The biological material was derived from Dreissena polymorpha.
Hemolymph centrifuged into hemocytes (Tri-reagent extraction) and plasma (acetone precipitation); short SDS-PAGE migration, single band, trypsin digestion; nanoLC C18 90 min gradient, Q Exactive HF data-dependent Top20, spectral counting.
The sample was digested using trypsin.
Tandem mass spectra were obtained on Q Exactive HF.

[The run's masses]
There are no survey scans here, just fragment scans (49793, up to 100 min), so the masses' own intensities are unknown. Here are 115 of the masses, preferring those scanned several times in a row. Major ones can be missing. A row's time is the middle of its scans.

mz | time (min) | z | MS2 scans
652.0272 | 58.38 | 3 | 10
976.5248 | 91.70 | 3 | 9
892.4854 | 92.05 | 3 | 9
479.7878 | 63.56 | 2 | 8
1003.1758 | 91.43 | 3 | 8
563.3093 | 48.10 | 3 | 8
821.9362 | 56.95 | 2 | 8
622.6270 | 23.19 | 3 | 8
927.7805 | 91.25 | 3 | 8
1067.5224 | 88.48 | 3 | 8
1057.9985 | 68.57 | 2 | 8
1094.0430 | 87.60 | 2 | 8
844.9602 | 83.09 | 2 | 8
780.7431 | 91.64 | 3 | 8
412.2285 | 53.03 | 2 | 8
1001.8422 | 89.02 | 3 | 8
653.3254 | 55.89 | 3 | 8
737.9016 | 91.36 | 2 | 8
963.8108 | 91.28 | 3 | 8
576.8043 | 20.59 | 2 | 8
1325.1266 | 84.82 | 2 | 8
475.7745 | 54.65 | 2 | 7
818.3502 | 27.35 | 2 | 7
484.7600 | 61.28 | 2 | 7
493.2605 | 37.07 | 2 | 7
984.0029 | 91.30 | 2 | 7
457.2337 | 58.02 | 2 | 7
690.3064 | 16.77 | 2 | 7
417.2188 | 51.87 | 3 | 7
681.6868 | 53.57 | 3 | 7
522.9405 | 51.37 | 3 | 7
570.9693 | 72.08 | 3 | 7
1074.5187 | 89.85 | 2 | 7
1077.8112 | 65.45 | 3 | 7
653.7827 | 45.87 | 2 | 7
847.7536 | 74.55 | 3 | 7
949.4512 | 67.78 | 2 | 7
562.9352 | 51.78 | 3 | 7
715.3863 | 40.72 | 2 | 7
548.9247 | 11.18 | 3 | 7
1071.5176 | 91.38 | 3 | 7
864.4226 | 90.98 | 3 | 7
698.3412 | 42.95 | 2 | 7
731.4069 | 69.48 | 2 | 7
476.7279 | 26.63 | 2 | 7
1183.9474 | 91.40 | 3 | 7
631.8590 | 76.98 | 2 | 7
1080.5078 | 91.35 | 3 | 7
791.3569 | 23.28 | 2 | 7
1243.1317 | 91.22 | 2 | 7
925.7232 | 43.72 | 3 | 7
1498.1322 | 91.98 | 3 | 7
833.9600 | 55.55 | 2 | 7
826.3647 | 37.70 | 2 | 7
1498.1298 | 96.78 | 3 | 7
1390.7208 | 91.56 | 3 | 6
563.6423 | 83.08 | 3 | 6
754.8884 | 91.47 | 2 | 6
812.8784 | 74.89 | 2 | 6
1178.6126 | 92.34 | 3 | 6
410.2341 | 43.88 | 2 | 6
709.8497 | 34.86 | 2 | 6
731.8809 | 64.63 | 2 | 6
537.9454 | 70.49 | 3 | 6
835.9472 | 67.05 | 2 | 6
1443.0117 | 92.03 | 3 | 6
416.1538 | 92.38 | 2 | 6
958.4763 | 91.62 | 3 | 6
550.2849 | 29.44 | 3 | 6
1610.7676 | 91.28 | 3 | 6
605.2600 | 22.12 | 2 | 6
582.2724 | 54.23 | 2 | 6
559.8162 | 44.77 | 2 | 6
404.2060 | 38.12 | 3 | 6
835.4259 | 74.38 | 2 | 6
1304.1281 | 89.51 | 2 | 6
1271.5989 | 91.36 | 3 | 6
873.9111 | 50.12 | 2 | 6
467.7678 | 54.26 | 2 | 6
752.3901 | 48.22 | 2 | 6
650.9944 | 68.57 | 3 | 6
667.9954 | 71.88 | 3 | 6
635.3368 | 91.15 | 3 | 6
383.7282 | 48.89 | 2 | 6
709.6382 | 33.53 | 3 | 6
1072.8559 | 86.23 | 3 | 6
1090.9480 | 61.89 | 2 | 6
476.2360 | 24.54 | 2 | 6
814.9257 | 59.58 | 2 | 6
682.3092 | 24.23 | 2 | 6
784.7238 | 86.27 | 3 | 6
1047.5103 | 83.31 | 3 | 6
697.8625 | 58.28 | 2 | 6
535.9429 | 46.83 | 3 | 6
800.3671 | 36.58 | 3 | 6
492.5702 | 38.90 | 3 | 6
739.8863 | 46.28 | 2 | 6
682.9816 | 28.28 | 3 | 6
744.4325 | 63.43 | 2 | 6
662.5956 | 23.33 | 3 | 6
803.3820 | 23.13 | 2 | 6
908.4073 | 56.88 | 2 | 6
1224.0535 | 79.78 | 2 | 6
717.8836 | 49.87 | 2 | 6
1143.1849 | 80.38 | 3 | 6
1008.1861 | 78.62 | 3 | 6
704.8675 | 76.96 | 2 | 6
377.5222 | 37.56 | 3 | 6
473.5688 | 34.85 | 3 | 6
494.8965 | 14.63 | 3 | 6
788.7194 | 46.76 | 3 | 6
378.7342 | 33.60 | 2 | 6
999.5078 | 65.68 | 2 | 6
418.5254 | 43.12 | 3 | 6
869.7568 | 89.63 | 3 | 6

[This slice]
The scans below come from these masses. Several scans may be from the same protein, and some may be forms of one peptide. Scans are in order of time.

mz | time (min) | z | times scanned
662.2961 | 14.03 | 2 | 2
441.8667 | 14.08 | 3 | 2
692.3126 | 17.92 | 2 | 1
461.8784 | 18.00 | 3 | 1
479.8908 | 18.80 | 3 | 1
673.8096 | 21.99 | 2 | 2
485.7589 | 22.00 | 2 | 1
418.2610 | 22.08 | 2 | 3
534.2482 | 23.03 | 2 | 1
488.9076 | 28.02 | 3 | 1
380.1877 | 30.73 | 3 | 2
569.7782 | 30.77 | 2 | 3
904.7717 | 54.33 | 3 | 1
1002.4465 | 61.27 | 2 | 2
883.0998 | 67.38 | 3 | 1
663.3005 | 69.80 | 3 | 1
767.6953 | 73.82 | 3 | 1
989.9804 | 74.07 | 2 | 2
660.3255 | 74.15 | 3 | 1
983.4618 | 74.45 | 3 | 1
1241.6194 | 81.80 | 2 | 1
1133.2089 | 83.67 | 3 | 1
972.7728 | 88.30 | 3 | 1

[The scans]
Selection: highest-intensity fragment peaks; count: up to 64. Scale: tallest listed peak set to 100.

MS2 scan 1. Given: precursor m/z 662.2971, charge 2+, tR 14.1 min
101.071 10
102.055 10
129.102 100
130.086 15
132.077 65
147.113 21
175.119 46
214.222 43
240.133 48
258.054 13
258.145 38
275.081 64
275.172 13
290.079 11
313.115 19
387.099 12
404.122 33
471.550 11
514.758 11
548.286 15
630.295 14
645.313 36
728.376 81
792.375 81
Fragment matches:
101.07 → Imm-Q
102.06 → Imm-E
129.10 → y1-H2O
130.09 → y1-NH3
147.11 → y1
258.05 → b2-NH3
258.15 → y2-NH3
275.08 → b2
275.17 → y2
387.10 → b3-NH3
404.12 → b3
548.29 → y4
630.30 → p-CH4SO 2+
728.38 → y6-CH4SO
792.38 → y6
Peptide matches:
* NC(cam)EKPM(ox)C(cam)LQK	secure, 99%

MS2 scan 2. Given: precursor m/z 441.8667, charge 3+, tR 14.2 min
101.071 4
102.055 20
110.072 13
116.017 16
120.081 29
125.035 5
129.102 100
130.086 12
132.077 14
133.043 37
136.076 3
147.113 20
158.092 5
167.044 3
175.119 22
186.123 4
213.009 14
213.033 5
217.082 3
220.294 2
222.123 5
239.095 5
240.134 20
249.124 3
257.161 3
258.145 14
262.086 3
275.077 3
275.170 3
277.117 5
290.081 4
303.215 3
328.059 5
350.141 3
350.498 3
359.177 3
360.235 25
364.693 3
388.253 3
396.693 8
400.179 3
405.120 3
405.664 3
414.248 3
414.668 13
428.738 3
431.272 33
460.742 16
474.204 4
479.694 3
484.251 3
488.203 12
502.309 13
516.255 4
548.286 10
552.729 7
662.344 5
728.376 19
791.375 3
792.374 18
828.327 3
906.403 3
The same neutral mass as scan 1, at another charge and at about the same time. Recurring here: that scan's b2, y1, y2, y4 and y6.
Fragment matches:
101.07 → Imm-Q
102.06 → Imm-E
129.10 → y1-H2O
130.09 → y1-NH3
133.04 → Imm-C(cam)
147.11 → y1
257.16 → y2-H2O
258.15 → y2-NH3
275.08 → b2
275.17 → y2
364.69 → y6-CH4SO 2+
388.25 → y3
396.69 → y6 2+
428.74 → y7-CH4SO 2+
460.74 → y7 2+
516.26 → y8-H2O 2+
548.29 → y4
728.38 → y6-CH4SO
792.37 → y6
Peptide matches:
* NC(cam)EKPM(ox)C(cam)LQK	secure, 99%

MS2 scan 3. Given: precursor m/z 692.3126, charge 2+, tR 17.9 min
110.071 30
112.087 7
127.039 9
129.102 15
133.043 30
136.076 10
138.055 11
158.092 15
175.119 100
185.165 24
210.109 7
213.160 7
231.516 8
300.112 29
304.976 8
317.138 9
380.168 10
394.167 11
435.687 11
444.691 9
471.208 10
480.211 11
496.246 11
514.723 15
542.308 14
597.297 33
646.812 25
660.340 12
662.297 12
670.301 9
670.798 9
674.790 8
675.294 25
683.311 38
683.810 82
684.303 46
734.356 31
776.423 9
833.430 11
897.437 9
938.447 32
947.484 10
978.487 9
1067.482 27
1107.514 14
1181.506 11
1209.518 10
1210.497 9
Fragment matches:
110.07 → Imm-H
112.09 → Imm-R-NH3
133.04 → a1
136.08 → Imm-Y
158.09 → y1-NH3
175.12 → y1
300.11 → b2-NH3
317.14 → b2
394.17 → b6 2+
435.69 → b7-H2O 2+
444.69 → b7 2+
471.21 → b8-H2O 2+
480.21 → b8 2+
496.25 → y4
514.72 → b9-H2O 2+
597.30 → y5
683.31 → p-H2O 2+
734.36 → y6
938.45 → y8
1067.48 → y9
1181.51 → a10
1209.52 → b10
Peptide matches:
* C(cam)REGFHTASYR	secure, 99%

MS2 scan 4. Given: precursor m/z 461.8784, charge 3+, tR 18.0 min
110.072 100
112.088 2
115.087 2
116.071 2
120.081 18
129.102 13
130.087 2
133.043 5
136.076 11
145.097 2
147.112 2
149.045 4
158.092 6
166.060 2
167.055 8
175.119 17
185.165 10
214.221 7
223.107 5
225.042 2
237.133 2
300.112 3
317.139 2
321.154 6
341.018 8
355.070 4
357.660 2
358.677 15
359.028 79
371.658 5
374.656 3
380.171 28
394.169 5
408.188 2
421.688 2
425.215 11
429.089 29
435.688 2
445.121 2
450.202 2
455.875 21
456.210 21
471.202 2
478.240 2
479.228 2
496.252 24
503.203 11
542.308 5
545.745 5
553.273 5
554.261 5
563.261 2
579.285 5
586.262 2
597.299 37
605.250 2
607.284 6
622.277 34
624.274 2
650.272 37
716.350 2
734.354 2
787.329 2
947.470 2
The same neutral mass as scan 3, in a different charge state and at about the same time. The peaks in common include scan 3's b2, b6 2+, y1, y4, y5 and y6.
Fragment matches:
110.07 → Imm-H
112.09 → Imm-R-NH3
120.08 → Imm-F
133.04 → a1
136.08 → Imm-Y
158.09 → y1-NH3
175.12 → y1
300.11 → b2-NH3
317.14 → b2
321.15 → y2-NH3
358.68 → y6-H2O 2+
394.17 → b6 2+
408.19 → y3-NH3
425.22 → y3
435.69 → b7-H2O 2+
455.88 → p-H2O 3+
456.21 → p-H2O 3+ isotope
471.20 → b8-H2O 2+
478.24 → y4-H2O
479.23 → y4-NH3
496.25 → y4
503.20 → b4
579.29 → y5-H2O
597.30 → y5
622.28 → a5
650.27 → b5
716.35 → y6-H2O
734.35 → y6
787.33 → b6
Peptide matches:
* C(cam)REGFHTASYR	secure, 99%

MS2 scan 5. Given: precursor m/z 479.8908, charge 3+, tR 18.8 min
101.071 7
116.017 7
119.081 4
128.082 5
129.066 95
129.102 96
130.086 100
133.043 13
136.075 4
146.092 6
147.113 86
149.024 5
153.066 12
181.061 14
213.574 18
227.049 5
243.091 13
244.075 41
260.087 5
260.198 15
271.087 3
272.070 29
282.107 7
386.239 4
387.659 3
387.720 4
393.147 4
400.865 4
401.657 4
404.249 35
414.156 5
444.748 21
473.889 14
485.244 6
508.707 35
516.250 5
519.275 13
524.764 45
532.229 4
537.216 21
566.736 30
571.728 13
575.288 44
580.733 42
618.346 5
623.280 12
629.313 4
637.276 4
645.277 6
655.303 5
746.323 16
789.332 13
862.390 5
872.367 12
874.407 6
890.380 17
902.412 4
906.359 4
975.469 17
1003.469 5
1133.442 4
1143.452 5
Fragment matches:
101.07 → a1
129.10 → y1-H2O
130.09 → y1-NH3
133.04 → Imm-C(cam)
147.11 → y1
260.09 → int(DGS)
260.20 → y2
271.09 → b2-H2O
272.07 → b2-NH3
386.24 → y4-H2O
401.66 → b6-H2O 2+
404.25 → y4
444.75 → y8 2+
473.89 → p-H2O 3+
485.24 → int(NRVD)
508.71 → b8-H2O 2+
516.25 → y9-NH3 2+
519.28 → y5
524.76 → y9 2+
532.23 → int(TC(cam)NR)
537.22 → b9-H2O 2+
575.29 → y10 2+
580.73 → b10-H2O 2+
618.35 → y6
637.28 → b11-H2O 2+
655.30 → y11 2+
Peptide matches:
* QC(cam)TC(cam)NRVDGSLK	secure, 99%

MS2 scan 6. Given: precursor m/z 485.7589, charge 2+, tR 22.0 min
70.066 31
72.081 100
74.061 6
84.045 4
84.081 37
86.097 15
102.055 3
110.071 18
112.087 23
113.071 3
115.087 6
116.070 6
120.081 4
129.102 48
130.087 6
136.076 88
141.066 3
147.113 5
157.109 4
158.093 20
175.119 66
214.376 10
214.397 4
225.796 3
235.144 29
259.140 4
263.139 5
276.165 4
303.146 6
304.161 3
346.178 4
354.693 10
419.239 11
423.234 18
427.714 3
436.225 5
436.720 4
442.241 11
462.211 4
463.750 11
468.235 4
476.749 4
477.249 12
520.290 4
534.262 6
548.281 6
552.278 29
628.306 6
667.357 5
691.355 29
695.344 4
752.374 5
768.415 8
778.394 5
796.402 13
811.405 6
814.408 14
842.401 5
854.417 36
Fragment matches:
72.08 → Imm-V
74.06 → Imm-T
84.05 → Imm-E-H2O
102.06 → Imm-E
112.09 → Imm-R-NH3
120.08 → Imm-F
136.08 → Imm-Y
157.11 → y1-H2O
158.09 → y1-NH3
175.12 → y1
235.14 → a2
259.14 → y2-NH3
263.14 → b2
276.17 → y2
346.18 → y5-NH3 2+
354.69 → y5 2+
419.24 → b3
423.23 → y3
427.71 → y6-NH3 2+
436.23 → y6 2+
476.75 → p-H2O 2+
477.25 → p-NH3 2+
520.29 → a4
534.26 → y4-H2O
548.28 → b4
552.28 → y4
667.36 → a5
691.36 → y5-NH3
695.34 → b5
778.39 → b6-H2O
796.40 → b6
854.42 → y6-NH3
Peptide matches:
* VYREFTR	secure, 99%

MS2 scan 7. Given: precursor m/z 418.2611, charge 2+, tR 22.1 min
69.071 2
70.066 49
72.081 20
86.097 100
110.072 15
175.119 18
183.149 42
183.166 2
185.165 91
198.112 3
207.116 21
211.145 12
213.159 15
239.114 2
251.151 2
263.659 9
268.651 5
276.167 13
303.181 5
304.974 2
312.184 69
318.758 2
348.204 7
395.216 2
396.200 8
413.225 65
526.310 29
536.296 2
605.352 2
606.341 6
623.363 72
Fragment matches:
70.07 → Imm-P
72.08 → Imm-V
86.10 → Imm-L/I
110.07 → Imm-H
175.12 → y1
183.15 → int(PL-CO)
185.17 → a2
211.15 → int(PL)
213.16 → b2
239.11 → int(HT)
251.15 → int(LH)
263.66 → y4 2+
276.17 → y2
303.18 → y5-H2O 2+
312.18 → y5 2+
348.20 → int(PLH)
395.22 → y3-H2O
396.20 → y3-NH3
413.23 → y3
526.31 → y4
605.35 → y5-H2O
606.34 → y5-NH3
623.36 → y5
Peptide matches:
* IVPLHTR	probable, 85%

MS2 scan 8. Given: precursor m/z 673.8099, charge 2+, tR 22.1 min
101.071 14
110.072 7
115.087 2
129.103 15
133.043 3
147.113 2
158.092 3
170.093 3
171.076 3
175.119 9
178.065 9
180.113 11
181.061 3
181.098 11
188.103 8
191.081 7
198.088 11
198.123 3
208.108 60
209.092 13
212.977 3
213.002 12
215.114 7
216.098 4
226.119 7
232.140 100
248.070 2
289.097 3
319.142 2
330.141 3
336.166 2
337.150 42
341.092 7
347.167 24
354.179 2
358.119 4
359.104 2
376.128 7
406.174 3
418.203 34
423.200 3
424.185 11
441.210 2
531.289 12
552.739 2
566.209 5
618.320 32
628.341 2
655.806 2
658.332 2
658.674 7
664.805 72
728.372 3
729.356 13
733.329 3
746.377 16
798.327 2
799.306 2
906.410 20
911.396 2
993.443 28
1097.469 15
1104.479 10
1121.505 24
Fragment matches:
101.07 → a1
133.04 → Imm-C(cam)
158.09 → y1-NH3
175.12 → y1
188.10 → int(QS-CO)
198.09 → int(QS-H2O)
198.12 → a2
208.11 → b2-H2O
209.09 → b2-NH3
215.11 → y2-NH3
216.10 → int(QS)
226.12 → b2
232.14 → y2
248.07 → int(SC(cam))
289.10 → int(C(cam)Q)
330.14 → y3-NH3
336.17 → b3-H2O
337.15 → b3-NH3
347.17 → y3
354.18 → b3
358.12 → int(QSC(cam)-H2O)
376.13 → int(QSC(cam))
418.20 → y4
423.20 → b4-H2O
424.19 → b4-NH3
441.21 → b4
531.29 → y5
552.74 → y10-NH3 2+
618.32 → y6
664.81 → p-H2O 2+
728.37 → y7-H2O
729.36 → y7-NH3
746.38 → y7
798.33 → b7-H2O
799.31 → b7-NH3
906.41 → y8
911.40 → b8-H2O
993.44 → y9
1097.47 → b10-H2O
1104.48 → y10-NH3
1121.51 → y10
Peptide matches:
* QPQSC(cam)QSIAN(deam)GR	secure, 99%

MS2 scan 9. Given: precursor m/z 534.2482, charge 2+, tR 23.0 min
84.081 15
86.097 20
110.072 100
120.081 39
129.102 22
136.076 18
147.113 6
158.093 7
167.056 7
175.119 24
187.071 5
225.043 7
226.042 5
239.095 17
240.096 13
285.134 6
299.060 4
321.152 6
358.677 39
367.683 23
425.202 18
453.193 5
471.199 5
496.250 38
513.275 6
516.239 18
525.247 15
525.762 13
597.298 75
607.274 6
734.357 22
Against scan 3, the neutral mass is about 316.13 Da lighter. The peaks in common include scan 3's y1, y4, y5 and y6.
Fragment matches:
110.07 → Imm-H
120.08 → Imm-F
136.08 → Imm-Y
158.09 → y1-NH3
175.12 → y1
187.07 → b2
285.13 → int(FH)
321.15 → y2-NH3
358.68 → y6-H2O 2+
367.68 → y6 2+
453.19 → b4-H2O
471.20 → b4
496.25 → y4
525.25 → p-H2O 2+
597.30 → y5
734.36 → y6
Peptide matches:
* EGFHTASYR	secure, 99%

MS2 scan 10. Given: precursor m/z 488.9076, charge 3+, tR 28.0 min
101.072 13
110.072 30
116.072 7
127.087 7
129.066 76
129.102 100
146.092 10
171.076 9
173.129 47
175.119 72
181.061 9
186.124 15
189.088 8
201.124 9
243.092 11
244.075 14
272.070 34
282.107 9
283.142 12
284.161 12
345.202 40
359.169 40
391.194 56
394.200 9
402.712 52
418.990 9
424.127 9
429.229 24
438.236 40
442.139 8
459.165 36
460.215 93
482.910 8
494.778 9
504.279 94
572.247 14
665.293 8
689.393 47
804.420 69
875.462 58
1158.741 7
Fragment matches:
101.07 → a1
171.08 → int(TS-H2O)
173.13 → int(SI-CO)
175.12 → y1
186.12 → int(GK)
189.09 → int(TS)
201.12 → int(SI)
272.07 → b2-NH3
345.20 → y6 2+
391.19 → y3
394.20 → y7-NH3 2+
402.71 → y7 2+
429.23 → y8-H2O 2+
438.24 → y8 2+
459.17 → b4-H2O
482.91 → p-H2O 3+
494.78 → y9 2+
504.28 → y4
572.25 → b5-H2O
689.39 → y6
804.42 → y7
875.46 → y8
Peptide matches:
* QC(cam)TSIAN(deam)GKITDR	secure, 99%

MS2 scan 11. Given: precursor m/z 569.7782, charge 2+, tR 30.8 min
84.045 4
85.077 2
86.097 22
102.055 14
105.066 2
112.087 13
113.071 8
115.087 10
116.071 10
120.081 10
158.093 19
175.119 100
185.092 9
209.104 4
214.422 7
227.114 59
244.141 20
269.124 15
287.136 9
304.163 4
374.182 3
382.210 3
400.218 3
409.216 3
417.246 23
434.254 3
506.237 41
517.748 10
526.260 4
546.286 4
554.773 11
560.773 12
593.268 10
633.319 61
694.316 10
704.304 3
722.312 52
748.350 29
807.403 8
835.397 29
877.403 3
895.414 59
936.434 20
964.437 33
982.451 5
Fragment matches:
84.05 → Imm-E-H2O
86.10 → Imm-L/I
102.06 → Imm-E
112.09 → Imm-R-NH3
120.08 → Imm-F
158.09 → y1-NH3
175.12 → y1
227.11 → b2-NH3
244.14 → b2
287.14 → y2-NH3
304.16 → y2
374.18 → b3-NH3
400.22 → y3-NH3
417.25 → y3
506.24 → b4
517.75 → y8-NH3 2+
526.26 → y8 2+
546.29 → y4
560.77 → p-H2O 2+
593.27 → b5
633.32 → y5
694.32 → a6
704.30 → b6-H2O
722.31 → b6
748.35 → y6
807.40 → a7
835.40 → b7
877.40 → y7-H2O
895.41 → y7
964.44 → b8
Peptide matches:
* SRFDSELER	secure, 99%

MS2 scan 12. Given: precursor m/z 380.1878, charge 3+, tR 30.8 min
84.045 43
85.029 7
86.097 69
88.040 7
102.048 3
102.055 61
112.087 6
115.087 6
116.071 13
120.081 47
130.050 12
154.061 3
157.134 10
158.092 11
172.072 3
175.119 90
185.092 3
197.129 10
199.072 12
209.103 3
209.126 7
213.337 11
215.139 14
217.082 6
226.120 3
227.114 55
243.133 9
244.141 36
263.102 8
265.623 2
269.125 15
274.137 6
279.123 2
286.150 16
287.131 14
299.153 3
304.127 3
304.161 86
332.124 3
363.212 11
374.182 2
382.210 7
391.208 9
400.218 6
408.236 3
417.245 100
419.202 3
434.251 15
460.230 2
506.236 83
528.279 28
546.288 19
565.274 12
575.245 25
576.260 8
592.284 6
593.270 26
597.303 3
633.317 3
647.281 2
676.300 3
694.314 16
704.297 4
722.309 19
Same neutral mass as scan 11, at another charge and at about the same time. The peaks in common include that scan's b4, b5, b6, y1, y2, y3, y4 and y5.
Fragment matches:
84.05 → Imm-E-H2O
86.10 → Imm-L/I
88.04 → Imm-D
102.06 → Imm-E
112.09 → Imm-R-NH3
120.08 → Imm-F
158.09 → y1-NH3
175.12 → y1
199.07 → int(SE-H2O)
209.13 → y3 2+
215.14 → int(EL-CO)
217.08 → int(SE)
227.11 → b2-NH3
243.13 → int(EL)
244.14 → b2
263.10 → int(FD)
286.15 → y2-H2O
287.13 → y2-NH3
304.16 → y2
363.21 → a3
374.18 → p-H2O 3+
391.21 → b3
400.22 → y3-NH3
417.25 → y3
419.20 → int(RFD)
506.24 → b4
528.28 → y4-H2O
546.29 → y4
565.27 → a5
593.27 → b5
633.32 → y5
694.31 → a6
704.30 → b6-H2O
722.31 → b6
Peptide matches:
* SRFDSELER	secure, 99%

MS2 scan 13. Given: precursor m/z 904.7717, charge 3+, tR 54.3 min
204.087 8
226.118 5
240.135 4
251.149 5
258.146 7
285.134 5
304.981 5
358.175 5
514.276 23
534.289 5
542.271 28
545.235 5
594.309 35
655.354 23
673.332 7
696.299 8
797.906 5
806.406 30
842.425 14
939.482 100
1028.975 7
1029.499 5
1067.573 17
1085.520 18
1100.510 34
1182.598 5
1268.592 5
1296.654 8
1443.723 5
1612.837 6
Fragment matches:
240.14 → b3-H2O
251.15 → int(HI)
258.15 → b3
285.13 → int(FH)
358.18 → int(NDK)
514.28 → a5
534.29 → y9 2+
542.27 → b5
545.24 → int(PAFND)
594.31 → y5
655.35 → b6
673.33 → int(PAFNDK)
806.41 → y14 2+
842.43 → y7
939.48 → y8
1028.98 → y19 2+
1067.57 → y9
1085.52 → y20 2+
1100.51 → b11
1182.60 → y10
1268.59 → b13
1296.65 → y11
1443.72 → y12
Peptide matches:
* GVTFHIGDSADPAFNDKPTFPHGQR via the M+1 peak	probable, 90%

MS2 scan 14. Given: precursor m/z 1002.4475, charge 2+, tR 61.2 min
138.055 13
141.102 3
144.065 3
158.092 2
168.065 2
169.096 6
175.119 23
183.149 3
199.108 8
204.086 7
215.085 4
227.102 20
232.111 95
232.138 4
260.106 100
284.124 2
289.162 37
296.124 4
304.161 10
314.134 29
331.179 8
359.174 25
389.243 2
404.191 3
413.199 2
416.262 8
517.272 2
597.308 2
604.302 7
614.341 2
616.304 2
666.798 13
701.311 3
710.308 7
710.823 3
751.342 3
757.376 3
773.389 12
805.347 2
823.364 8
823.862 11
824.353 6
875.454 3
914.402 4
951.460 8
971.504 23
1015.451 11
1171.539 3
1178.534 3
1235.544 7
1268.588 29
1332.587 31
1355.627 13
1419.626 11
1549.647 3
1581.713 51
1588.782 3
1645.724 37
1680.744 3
Fragment matches:
158.09 → y1-NH3
175.12 → y1
199.11 → int(PE-CO)
227.10 → int(PE)
232.11 → a2
232.14 → y2
260.11 → b2
289.16 → y3
296.12 → int(PES-H2O)
314.13 → int(PES)
331.18 → a3
359.17 → b3
404.19 → y4
517.27 → y5
604.30 → y6
666.80 → y12 2+
701.31 → y13-H2O 2+
710.31 → y13 2+
751.34 → y7
823.36 → y15 2+
823.86 → y15 2+ isotope
914.40 → y8
1015.45 → y9
1171.54 → y11-CH4SO
1178.53 → y10
1235.54 → y11
1268.59 → y12-CH4SO
1332.59 → y12
1355.63 → y13-CH4SO
1419.63 → y13
1581.71 → y15-CH4SO
1645.72 → y15
Peptide matches:
* C(cam)VVPESPGYTYM(ox)SLDGGR	secure, 99%

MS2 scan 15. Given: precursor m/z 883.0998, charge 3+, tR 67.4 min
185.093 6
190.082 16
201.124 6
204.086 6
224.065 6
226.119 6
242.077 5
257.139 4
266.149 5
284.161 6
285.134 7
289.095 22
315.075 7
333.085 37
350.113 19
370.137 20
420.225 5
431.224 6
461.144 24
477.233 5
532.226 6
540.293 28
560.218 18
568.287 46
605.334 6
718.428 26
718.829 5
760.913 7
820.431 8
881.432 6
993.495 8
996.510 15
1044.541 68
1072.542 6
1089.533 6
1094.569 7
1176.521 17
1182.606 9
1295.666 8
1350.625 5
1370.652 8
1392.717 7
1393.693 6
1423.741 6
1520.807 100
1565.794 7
Fragment matches:
185.09 → int(PS)
201.12 → int(LS)
226.12 → int(PQ)
257.14 → int(FH-CO)
266.15 → int(VPS-H2O)
284.16 → int(VPS)
285.13 → int(FH)
289.10 → int(C(cam)Q)
315.08 → b3-H2O
333.09 → b3
431.22 → int(PSVF)
461.14 → b4
560.22 → b5
568.29 → int(PSVFH)
605.33 → y5
718.43 → y6
760.91 → y13 2+
820.43 → y14-H2O 2+
996.51 → y8
1044.54 → y18 2+
1182.61 → y10
1423.74 → y12
1520.81 → y13
Peptide matches:
* DGC(cam)QVPSVFHPQLSVYDISSQRK	probable, 90%

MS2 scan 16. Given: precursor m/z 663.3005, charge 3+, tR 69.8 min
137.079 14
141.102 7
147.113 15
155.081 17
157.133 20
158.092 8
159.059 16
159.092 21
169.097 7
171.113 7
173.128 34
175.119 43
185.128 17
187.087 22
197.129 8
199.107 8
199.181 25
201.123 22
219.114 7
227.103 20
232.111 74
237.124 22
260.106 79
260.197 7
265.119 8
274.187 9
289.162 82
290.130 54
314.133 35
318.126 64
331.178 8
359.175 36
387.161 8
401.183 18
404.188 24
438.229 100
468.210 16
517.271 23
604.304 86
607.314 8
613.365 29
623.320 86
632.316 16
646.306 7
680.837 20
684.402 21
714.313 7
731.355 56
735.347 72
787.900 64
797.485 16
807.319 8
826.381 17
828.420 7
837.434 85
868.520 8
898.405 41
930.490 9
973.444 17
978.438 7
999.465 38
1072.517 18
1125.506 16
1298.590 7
Against scan 14, this peptide measures about 16.00 Da lighter. The peaks in common include scan 14's b2, b3, y1, y3, y4, y5 and y6. Moved by the same mass: scan 14's y7 to 735.35, y8 to 898.41, y9 to 999.47.
Fragment matches:
158.09 → y1-NH3
175.12 → y1
232.11 → a2
260.11 → b2
289.16 → y3
314.13 → int(PES)
331.18 → a3
359.18 → b3
387.16 → y4-NH3
404.19 → y4
468.21 → int(PESPG)
517.27 → y5
604.30 → y6
735.35 → y7
826.38 → b8
898.41 → y8
999.47 → y9
1298.59 → y12-H2O
Peptide matches:
* C(cam)VVPESPGYTYMSLDGGR	secure, 99%

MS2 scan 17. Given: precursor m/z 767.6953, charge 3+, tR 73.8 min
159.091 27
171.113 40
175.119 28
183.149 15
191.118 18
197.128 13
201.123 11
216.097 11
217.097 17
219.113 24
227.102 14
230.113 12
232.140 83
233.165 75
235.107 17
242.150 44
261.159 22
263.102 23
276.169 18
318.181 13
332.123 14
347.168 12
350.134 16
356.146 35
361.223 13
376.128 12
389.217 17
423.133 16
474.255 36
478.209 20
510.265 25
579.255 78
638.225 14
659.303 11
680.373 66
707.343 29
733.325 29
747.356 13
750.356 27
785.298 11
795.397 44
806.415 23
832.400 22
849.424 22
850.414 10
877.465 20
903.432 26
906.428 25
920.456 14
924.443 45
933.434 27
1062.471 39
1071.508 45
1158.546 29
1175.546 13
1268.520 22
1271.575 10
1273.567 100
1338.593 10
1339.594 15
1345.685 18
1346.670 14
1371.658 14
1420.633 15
Fragment matches:
175.12 → y1
232.14 → y2
235.11 → a2
263.10 → b2
347.17 → y3
356.15 → int(PEE)
376.13 → int(C(cam)SQ)
423.13 → b3
478.21 → y4
579.26 → y5
638.23 → b5
733.33 → y6-NH3
750.36 → y6
785.30 → b6
832.40 → y7-NH3
849.42 → y7
903.43 → y8-NH3
920.46 → y8
1268.52 → b10
1371.66 → y12-NH3
Peptide matches:
* FDC(cam)SQFKPEEIAVK(carb)TMDGR	probable, 90%

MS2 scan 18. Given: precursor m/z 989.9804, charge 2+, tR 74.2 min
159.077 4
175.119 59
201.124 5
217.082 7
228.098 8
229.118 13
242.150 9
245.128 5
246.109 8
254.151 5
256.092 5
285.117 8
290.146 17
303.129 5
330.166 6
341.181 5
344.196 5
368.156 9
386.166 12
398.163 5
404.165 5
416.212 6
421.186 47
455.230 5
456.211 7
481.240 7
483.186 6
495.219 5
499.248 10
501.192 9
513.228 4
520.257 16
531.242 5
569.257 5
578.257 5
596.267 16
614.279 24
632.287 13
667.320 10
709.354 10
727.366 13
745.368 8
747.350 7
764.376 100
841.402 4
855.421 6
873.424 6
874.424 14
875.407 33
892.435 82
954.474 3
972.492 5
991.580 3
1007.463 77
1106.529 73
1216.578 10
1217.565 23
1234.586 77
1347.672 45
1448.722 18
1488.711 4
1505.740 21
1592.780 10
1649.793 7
Fragment matches:
159.08 → int(TG)
175.12 → y1
201.12 → a2
217.08 → int(DT)
228.10 → int(TGS-H2O)
229.12 → b2
242.15 → int(LQ)
245.13 → int(PF)
246.11 → int(TGS)
290.15 → y2
303.13 → int(TGSG)
330.17 → b3
344.20 → int(PFV)
421.19 → y3
456.21 → b5-H2O
513.23 → b6-H2O
520.26 → y4
531.24 → b6
614.28 → b7-H2O
632.29 → b7
667.32 → y5
727.37 → b8-H2O
745.37 → b8
747.35 → y6-NH3
764.38 → y6
855.42 → b9-H2O
873.42 → b9
874.42 → y7-H2O
875.41 → y7-NH3
892.44 → y7
972.49 → b10
1007.46 → y8
1106.53 → y9
1216.58 → y10-H2O
1217.57 → y10-NH3
1234.59 → y10
1347.67 → y11
1448.72 → y12
1488.71 → y13-NH3
1505.74 → y13
1592.78 → y14
1649.79 → y15
Peptide matches:
* LDTGSGTLQVDQPFVMDR	secure, 99%

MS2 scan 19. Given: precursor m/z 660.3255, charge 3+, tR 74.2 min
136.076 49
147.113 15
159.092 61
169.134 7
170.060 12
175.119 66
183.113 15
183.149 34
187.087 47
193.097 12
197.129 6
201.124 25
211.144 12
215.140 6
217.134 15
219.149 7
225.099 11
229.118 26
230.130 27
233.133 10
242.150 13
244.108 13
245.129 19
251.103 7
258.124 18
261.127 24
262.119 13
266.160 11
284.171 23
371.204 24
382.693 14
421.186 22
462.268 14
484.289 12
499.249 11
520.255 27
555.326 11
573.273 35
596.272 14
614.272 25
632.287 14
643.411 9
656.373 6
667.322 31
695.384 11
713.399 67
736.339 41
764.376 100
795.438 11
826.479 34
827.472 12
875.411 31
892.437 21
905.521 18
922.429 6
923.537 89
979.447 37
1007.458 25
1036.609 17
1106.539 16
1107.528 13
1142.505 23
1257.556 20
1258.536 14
The same neutral mass as scan 18, in a different charge state and at about the same time. Recurring here: scan 18's y1, y3, y4, y5, y6, y7, y8 and y9.
Fragment matches:
175.12 → y1
201.12 → a2
229.12 → b2
382.69 → y6 2+
421.19 → y3
520.26 → y4
614.27 → b7-H2O
632.29 → b7
667.32 → y5
764.38 → y6
875.41 → y7-NH3
892.44 → y7
1007.46 → y8
1106.54 → y9
Peptide matches:
* LDTGSGTLQVDQPFVMDR	secure, 99%
Probably co-isolated: GDFNTM(ox)LM(ox)LPLGTALSHK, charge 3, m/z 660.00; its peaks: y1 147.11, y2 284.17, y3 371.20, y4 484.29, y5 555.33, y6 656.37, y7 713.40, y8 826.48, y9 923.54, y10 1036.61

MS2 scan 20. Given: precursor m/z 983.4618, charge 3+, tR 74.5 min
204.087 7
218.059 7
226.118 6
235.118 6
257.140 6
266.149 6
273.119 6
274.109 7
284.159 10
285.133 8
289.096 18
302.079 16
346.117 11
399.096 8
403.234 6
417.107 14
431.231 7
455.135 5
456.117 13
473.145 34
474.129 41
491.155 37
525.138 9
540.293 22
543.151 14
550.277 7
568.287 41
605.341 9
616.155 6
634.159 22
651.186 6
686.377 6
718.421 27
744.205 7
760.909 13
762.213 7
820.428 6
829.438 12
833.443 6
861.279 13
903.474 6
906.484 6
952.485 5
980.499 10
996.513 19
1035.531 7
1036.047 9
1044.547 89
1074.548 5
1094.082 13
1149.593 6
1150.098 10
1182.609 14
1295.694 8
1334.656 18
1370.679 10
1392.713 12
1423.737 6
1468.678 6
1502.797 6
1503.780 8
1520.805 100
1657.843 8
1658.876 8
Fragment matches: none made
Peptide matches: none found

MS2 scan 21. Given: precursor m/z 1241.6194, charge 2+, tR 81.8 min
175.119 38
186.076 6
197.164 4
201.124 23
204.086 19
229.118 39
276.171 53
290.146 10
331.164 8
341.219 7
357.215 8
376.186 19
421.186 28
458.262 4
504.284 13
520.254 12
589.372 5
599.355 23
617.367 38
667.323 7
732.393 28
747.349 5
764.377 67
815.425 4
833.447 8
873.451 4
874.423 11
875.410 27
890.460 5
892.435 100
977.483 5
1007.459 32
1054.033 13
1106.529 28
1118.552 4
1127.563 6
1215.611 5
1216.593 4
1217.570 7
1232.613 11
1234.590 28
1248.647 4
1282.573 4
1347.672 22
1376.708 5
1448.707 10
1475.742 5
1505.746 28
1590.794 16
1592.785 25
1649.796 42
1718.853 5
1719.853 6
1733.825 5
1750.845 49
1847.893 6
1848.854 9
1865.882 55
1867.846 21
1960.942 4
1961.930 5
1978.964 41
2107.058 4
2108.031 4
Against scan 19, this peptide measures about 503.27 Da heavier. Shared peaks include that scan's y1, y3, y4, y5, y6, y7, y8 and y9. Moved by the same mass: scan 19's b2 to 732.39 (b6 here).
Fragment matches:
175.12 → y1
201.12 → a2
229.12 → b2
276.17 → int(FK)
290.15 → y2
341.22 → int(LQV)
357.22 → int(KLD)
376.19 → b3
421.19 → y3
458.26 → int(KLDT)
504.28 → b4
520.25 → y4
589.37 → a5
599.36 → b5-H2O
617.37 → b5
667.32 → y5
732.39 → b6
747.35 → y6-NH3
764.38 → y6
815.43 → b7-H2O
833.45 → b7
874.42 → y7-H2O
875.41 → y7-NH3
890.46 → b8
892.44 → y7
1007.46 → y8
1054.03 → y19 2+
1106.53 → y9
1127.56 → y20 2+
1217.57 → y10-NH3
1232.61 → p-H2O 2+
1234.59 → y10
1248.65 → b12
1347.67 → y11
1376.71 → b13
1505.75 → y13
1590.79 → b15
1592.79 → y14
1649.80 → y15
1718.85 → b16
1719.85 → b16 isotope
1733.83 → y16-NH3
1750.85 → y16
1848.85 → y17-NH3
1865.88 → y17
1960.94 → y18-H2O
1961.93 → y18-NH3
1978.96 → y18
2107.06 → y19
Peptide matches:
* DLFKLDTGSGTLQVDQPFVMDR	secure, 99%

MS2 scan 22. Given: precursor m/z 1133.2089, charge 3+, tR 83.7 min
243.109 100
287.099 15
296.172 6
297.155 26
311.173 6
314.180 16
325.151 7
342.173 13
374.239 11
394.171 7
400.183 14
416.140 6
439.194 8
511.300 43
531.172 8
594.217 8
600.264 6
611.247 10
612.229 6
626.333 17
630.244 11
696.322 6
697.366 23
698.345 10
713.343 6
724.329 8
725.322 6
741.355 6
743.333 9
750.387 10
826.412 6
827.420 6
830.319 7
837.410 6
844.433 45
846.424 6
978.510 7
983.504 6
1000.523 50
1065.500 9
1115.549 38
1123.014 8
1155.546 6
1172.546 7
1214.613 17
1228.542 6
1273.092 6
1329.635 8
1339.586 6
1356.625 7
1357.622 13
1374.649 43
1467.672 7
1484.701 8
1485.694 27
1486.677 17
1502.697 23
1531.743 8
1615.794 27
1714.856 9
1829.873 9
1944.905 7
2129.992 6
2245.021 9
Fragment matches:
243.11 → b3
287.10 → int(NGD)
314.18 → a4
325.15 → b4-NH3
342.17 → b4
374.24 → y3
400.18 → int(NGDI)
416.14 → int(DGQD)
439.19 → b5-NH3
511.30 → y4
611.25 → b7-NH3
626.33 → y5
697.37 → y6
724.33 → b8-NH3
741.36 → b8
826.41 → y7-H2O
827.42 → y7-H2O isotope
837.41 → b9-NH3
844.43 → y7
983.50 → y9-NH3
1000.52 → y9
1065.50 → y19 2+
1115.55 → y10
1123.01 → y20 2+
1172.55 → y21 2+
1214.61 → y11
1356.63 → y12-H2O
1357.62 → y12-NH3
1374.65 → y12
1484.70 → y13-H2O
1485.69 → y13-NH3
1502.70 → y13
1615.79 → y14
1714.86 → y15
1829.87 → y16
1944.91 → y17
2129.99 → y19
2245.02 → y20
Peptide matches:
* GNAVNGDILAEVDGQDDVIQC(cam)VDGVFADHNLK	secure, 99%

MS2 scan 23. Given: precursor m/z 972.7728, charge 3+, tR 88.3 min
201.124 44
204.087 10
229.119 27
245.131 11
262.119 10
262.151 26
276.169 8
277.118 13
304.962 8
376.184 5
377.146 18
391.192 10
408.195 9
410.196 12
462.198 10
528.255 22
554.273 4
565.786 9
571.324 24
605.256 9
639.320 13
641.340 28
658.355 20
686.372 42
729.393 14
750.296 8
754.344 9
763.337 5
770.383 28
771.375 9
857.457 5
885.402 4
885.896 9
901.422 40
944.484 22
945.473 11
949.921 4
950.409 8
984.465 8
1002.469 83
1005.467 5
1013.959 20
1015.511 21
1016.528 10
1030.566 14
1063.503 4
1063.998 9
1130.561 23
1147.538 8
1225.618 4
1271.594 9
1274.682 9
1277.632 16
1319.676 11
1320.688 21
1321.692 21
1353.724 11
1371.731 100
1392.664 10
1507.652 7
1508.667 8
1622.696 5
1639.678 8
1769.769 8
Fragment matches:
201.12 → a2
229.12 → b2
262.12 → int(FN)
262.15 → y2
276.17 → int(FK)
277.12 → int(EF)
376.18 → b3
377.15 → int(FND)
391.19 → y3
528.26 → y4
565.79 → y9 2+
605.26 → b5
639.32 → y10 2+
641.34 → y5
754.34 → y12 2+
770.38 → y6
885.40 → y14 2+
885.90 → y14 2+ isotope
901.42 → y7
949.92 → y15 2+
984.47 → y8-H2O
1002.47 → y8
1005.47 → y16-NH3 2+
1013.96 → y16 2+
1063.50 → y17 2+
1064.00 → y17 2+ isotope
1130.56 → y9
1147.54 → b9
1277.63 → y10
1392.66 → y11
1507.65 → b12-NH3
1508.67 → b12-NH3 isotope
1622.70 → y13
1639.68 → b13
1769.77 → y14
Peptide matches:
* DLFNDWVKEFDDDFKTMELHESR	secure, 99%
Probably co-isolated: AMEAGGQTTFC(cam)LQMENMASQASPGIER, charge 3, m/z 972.44; its peaks: y5 571.32, y6 658.36, y7 729.39, y9 944.48, y10 1015.51

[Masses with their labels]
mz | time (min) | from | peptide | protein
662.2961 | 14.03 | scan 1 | NC(cam)EKPM(ox)C(cam)LQK | Uncharacterized protein (A0A9D4FJQ2)
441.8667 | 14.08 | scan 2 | NC(cam)EKPM(ox)C(cam)LQK | Uncharacterized protein (A0A9D4FJQ2)
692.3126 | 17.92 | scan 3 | C(cam)REGFHTASYR | Uncharacterized protein (A0A9D4FJQ2)
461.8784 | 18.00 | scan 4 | C(cam)REGFHTASYR | Uncharacterized protein (A0A9D4FJQ2)
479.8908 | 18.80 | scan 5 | QC(cam)TC(cam)NRVDGSLK | Uncharacterized protein (A0A9D4FJQ2)
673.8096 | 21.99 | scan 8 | QPQSC(cam)QSIAN(deam)GR | Uncharacterized protein (A0A9D4FJQ2)
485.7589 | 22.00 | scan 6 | VYREFTR | SHSP domain-containing protein (A0A9D4S2L9)
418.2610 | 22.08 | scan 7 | IVPLHTR | SHSP domain-containing protein (A0A9D4S2L9)
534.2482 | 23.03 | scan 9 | EGFHTASYR | Uncharacterized protein (A0A9D4FJQ2)
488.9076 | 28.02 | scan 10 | QC(cam)TSIAN(deam)GKITDR | Uncharacterized protein (A0A9D4FJQ2)
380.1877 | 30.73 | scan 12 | SRFDSELER | SHSP domain-containing protein (A0A9D4S2L9)
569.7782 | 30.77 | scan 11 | SRFDSELER | SHSP domain-containing protein (A0A9D4S2L9)
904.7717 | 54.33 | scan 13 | GVTFHIGDSADPAFNDKPTFPHGQR via the M+1 peak | Uncharacterized protein (A0A9D4FJQ2)
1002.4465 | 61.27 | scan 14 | C(cam)VVPESPGYTYM(ox)SLDGGR | Uncharacterized protein (A0A9D4FJQ2)
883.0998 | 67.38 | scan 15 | DGC(cam)QVPSVFHPQLSVYDISSQRK | Uncharacterized protein (A0A9D4FJQ2)
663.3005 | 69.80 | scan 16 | C(cam)VVPESPGYTYMSLDGGR | Uncharacterized protein (A0A9D4FJQ2)
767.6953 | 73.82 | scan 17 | FDC(cam)SQFKPEEIAVK(carb)TMDGR | SHSP domain-containing protein (A0A9D4S2L9)
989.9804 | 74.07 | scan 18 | LDTGSGTLQVDQPFVMDR | SHSP domain-containing protein (A0A9D4S2L9)
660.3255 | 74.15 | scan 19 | LDTGSGTLQVDQPFVMDR | SHSP domain-containing protein (A0A9D4S2L9)
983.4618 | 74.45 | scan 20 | not assigned | -
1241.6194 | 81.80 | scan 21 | DLFKLDTGSGTLQVDQPFVMDR | SHSP domain-containing protein (A0A9D4S2L9)
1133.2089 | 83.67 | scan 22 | GNAVNGDILAEVDGQDDVIQC(cam)VDGVFADHNLK | Uncharacterized protein (A0A9D4FJQ2)
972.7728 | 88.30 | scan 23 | DLFNDWVKEFDDDFKTMELHESR | SHSP domain-containing protein (A0A9D4S2L9)

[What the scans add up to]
- Scans 1, 2, 3, 4, 5, 8, 9, 10, 13, 14, 15, 16 and 22: 10 peptides of Uncharacterized protein (DPMN_152533, A0A9D4FJQ2). These scans cover residues 60-84, 89-99, 130-141, 161-172, 187-204, 226-257, 261-283, 378-387 and 419-431 of its 898 residues.
- Scans 6, 7, 11, 12, 17, 18, 19, 21 and 23: 7 peptides of SHSP domain-containing protein (DPMN_013538, A0A9D4S2L9). These scans cover residues 5-11, 21-52, 56-77, 87-105 and 121-127 of its 176 residues.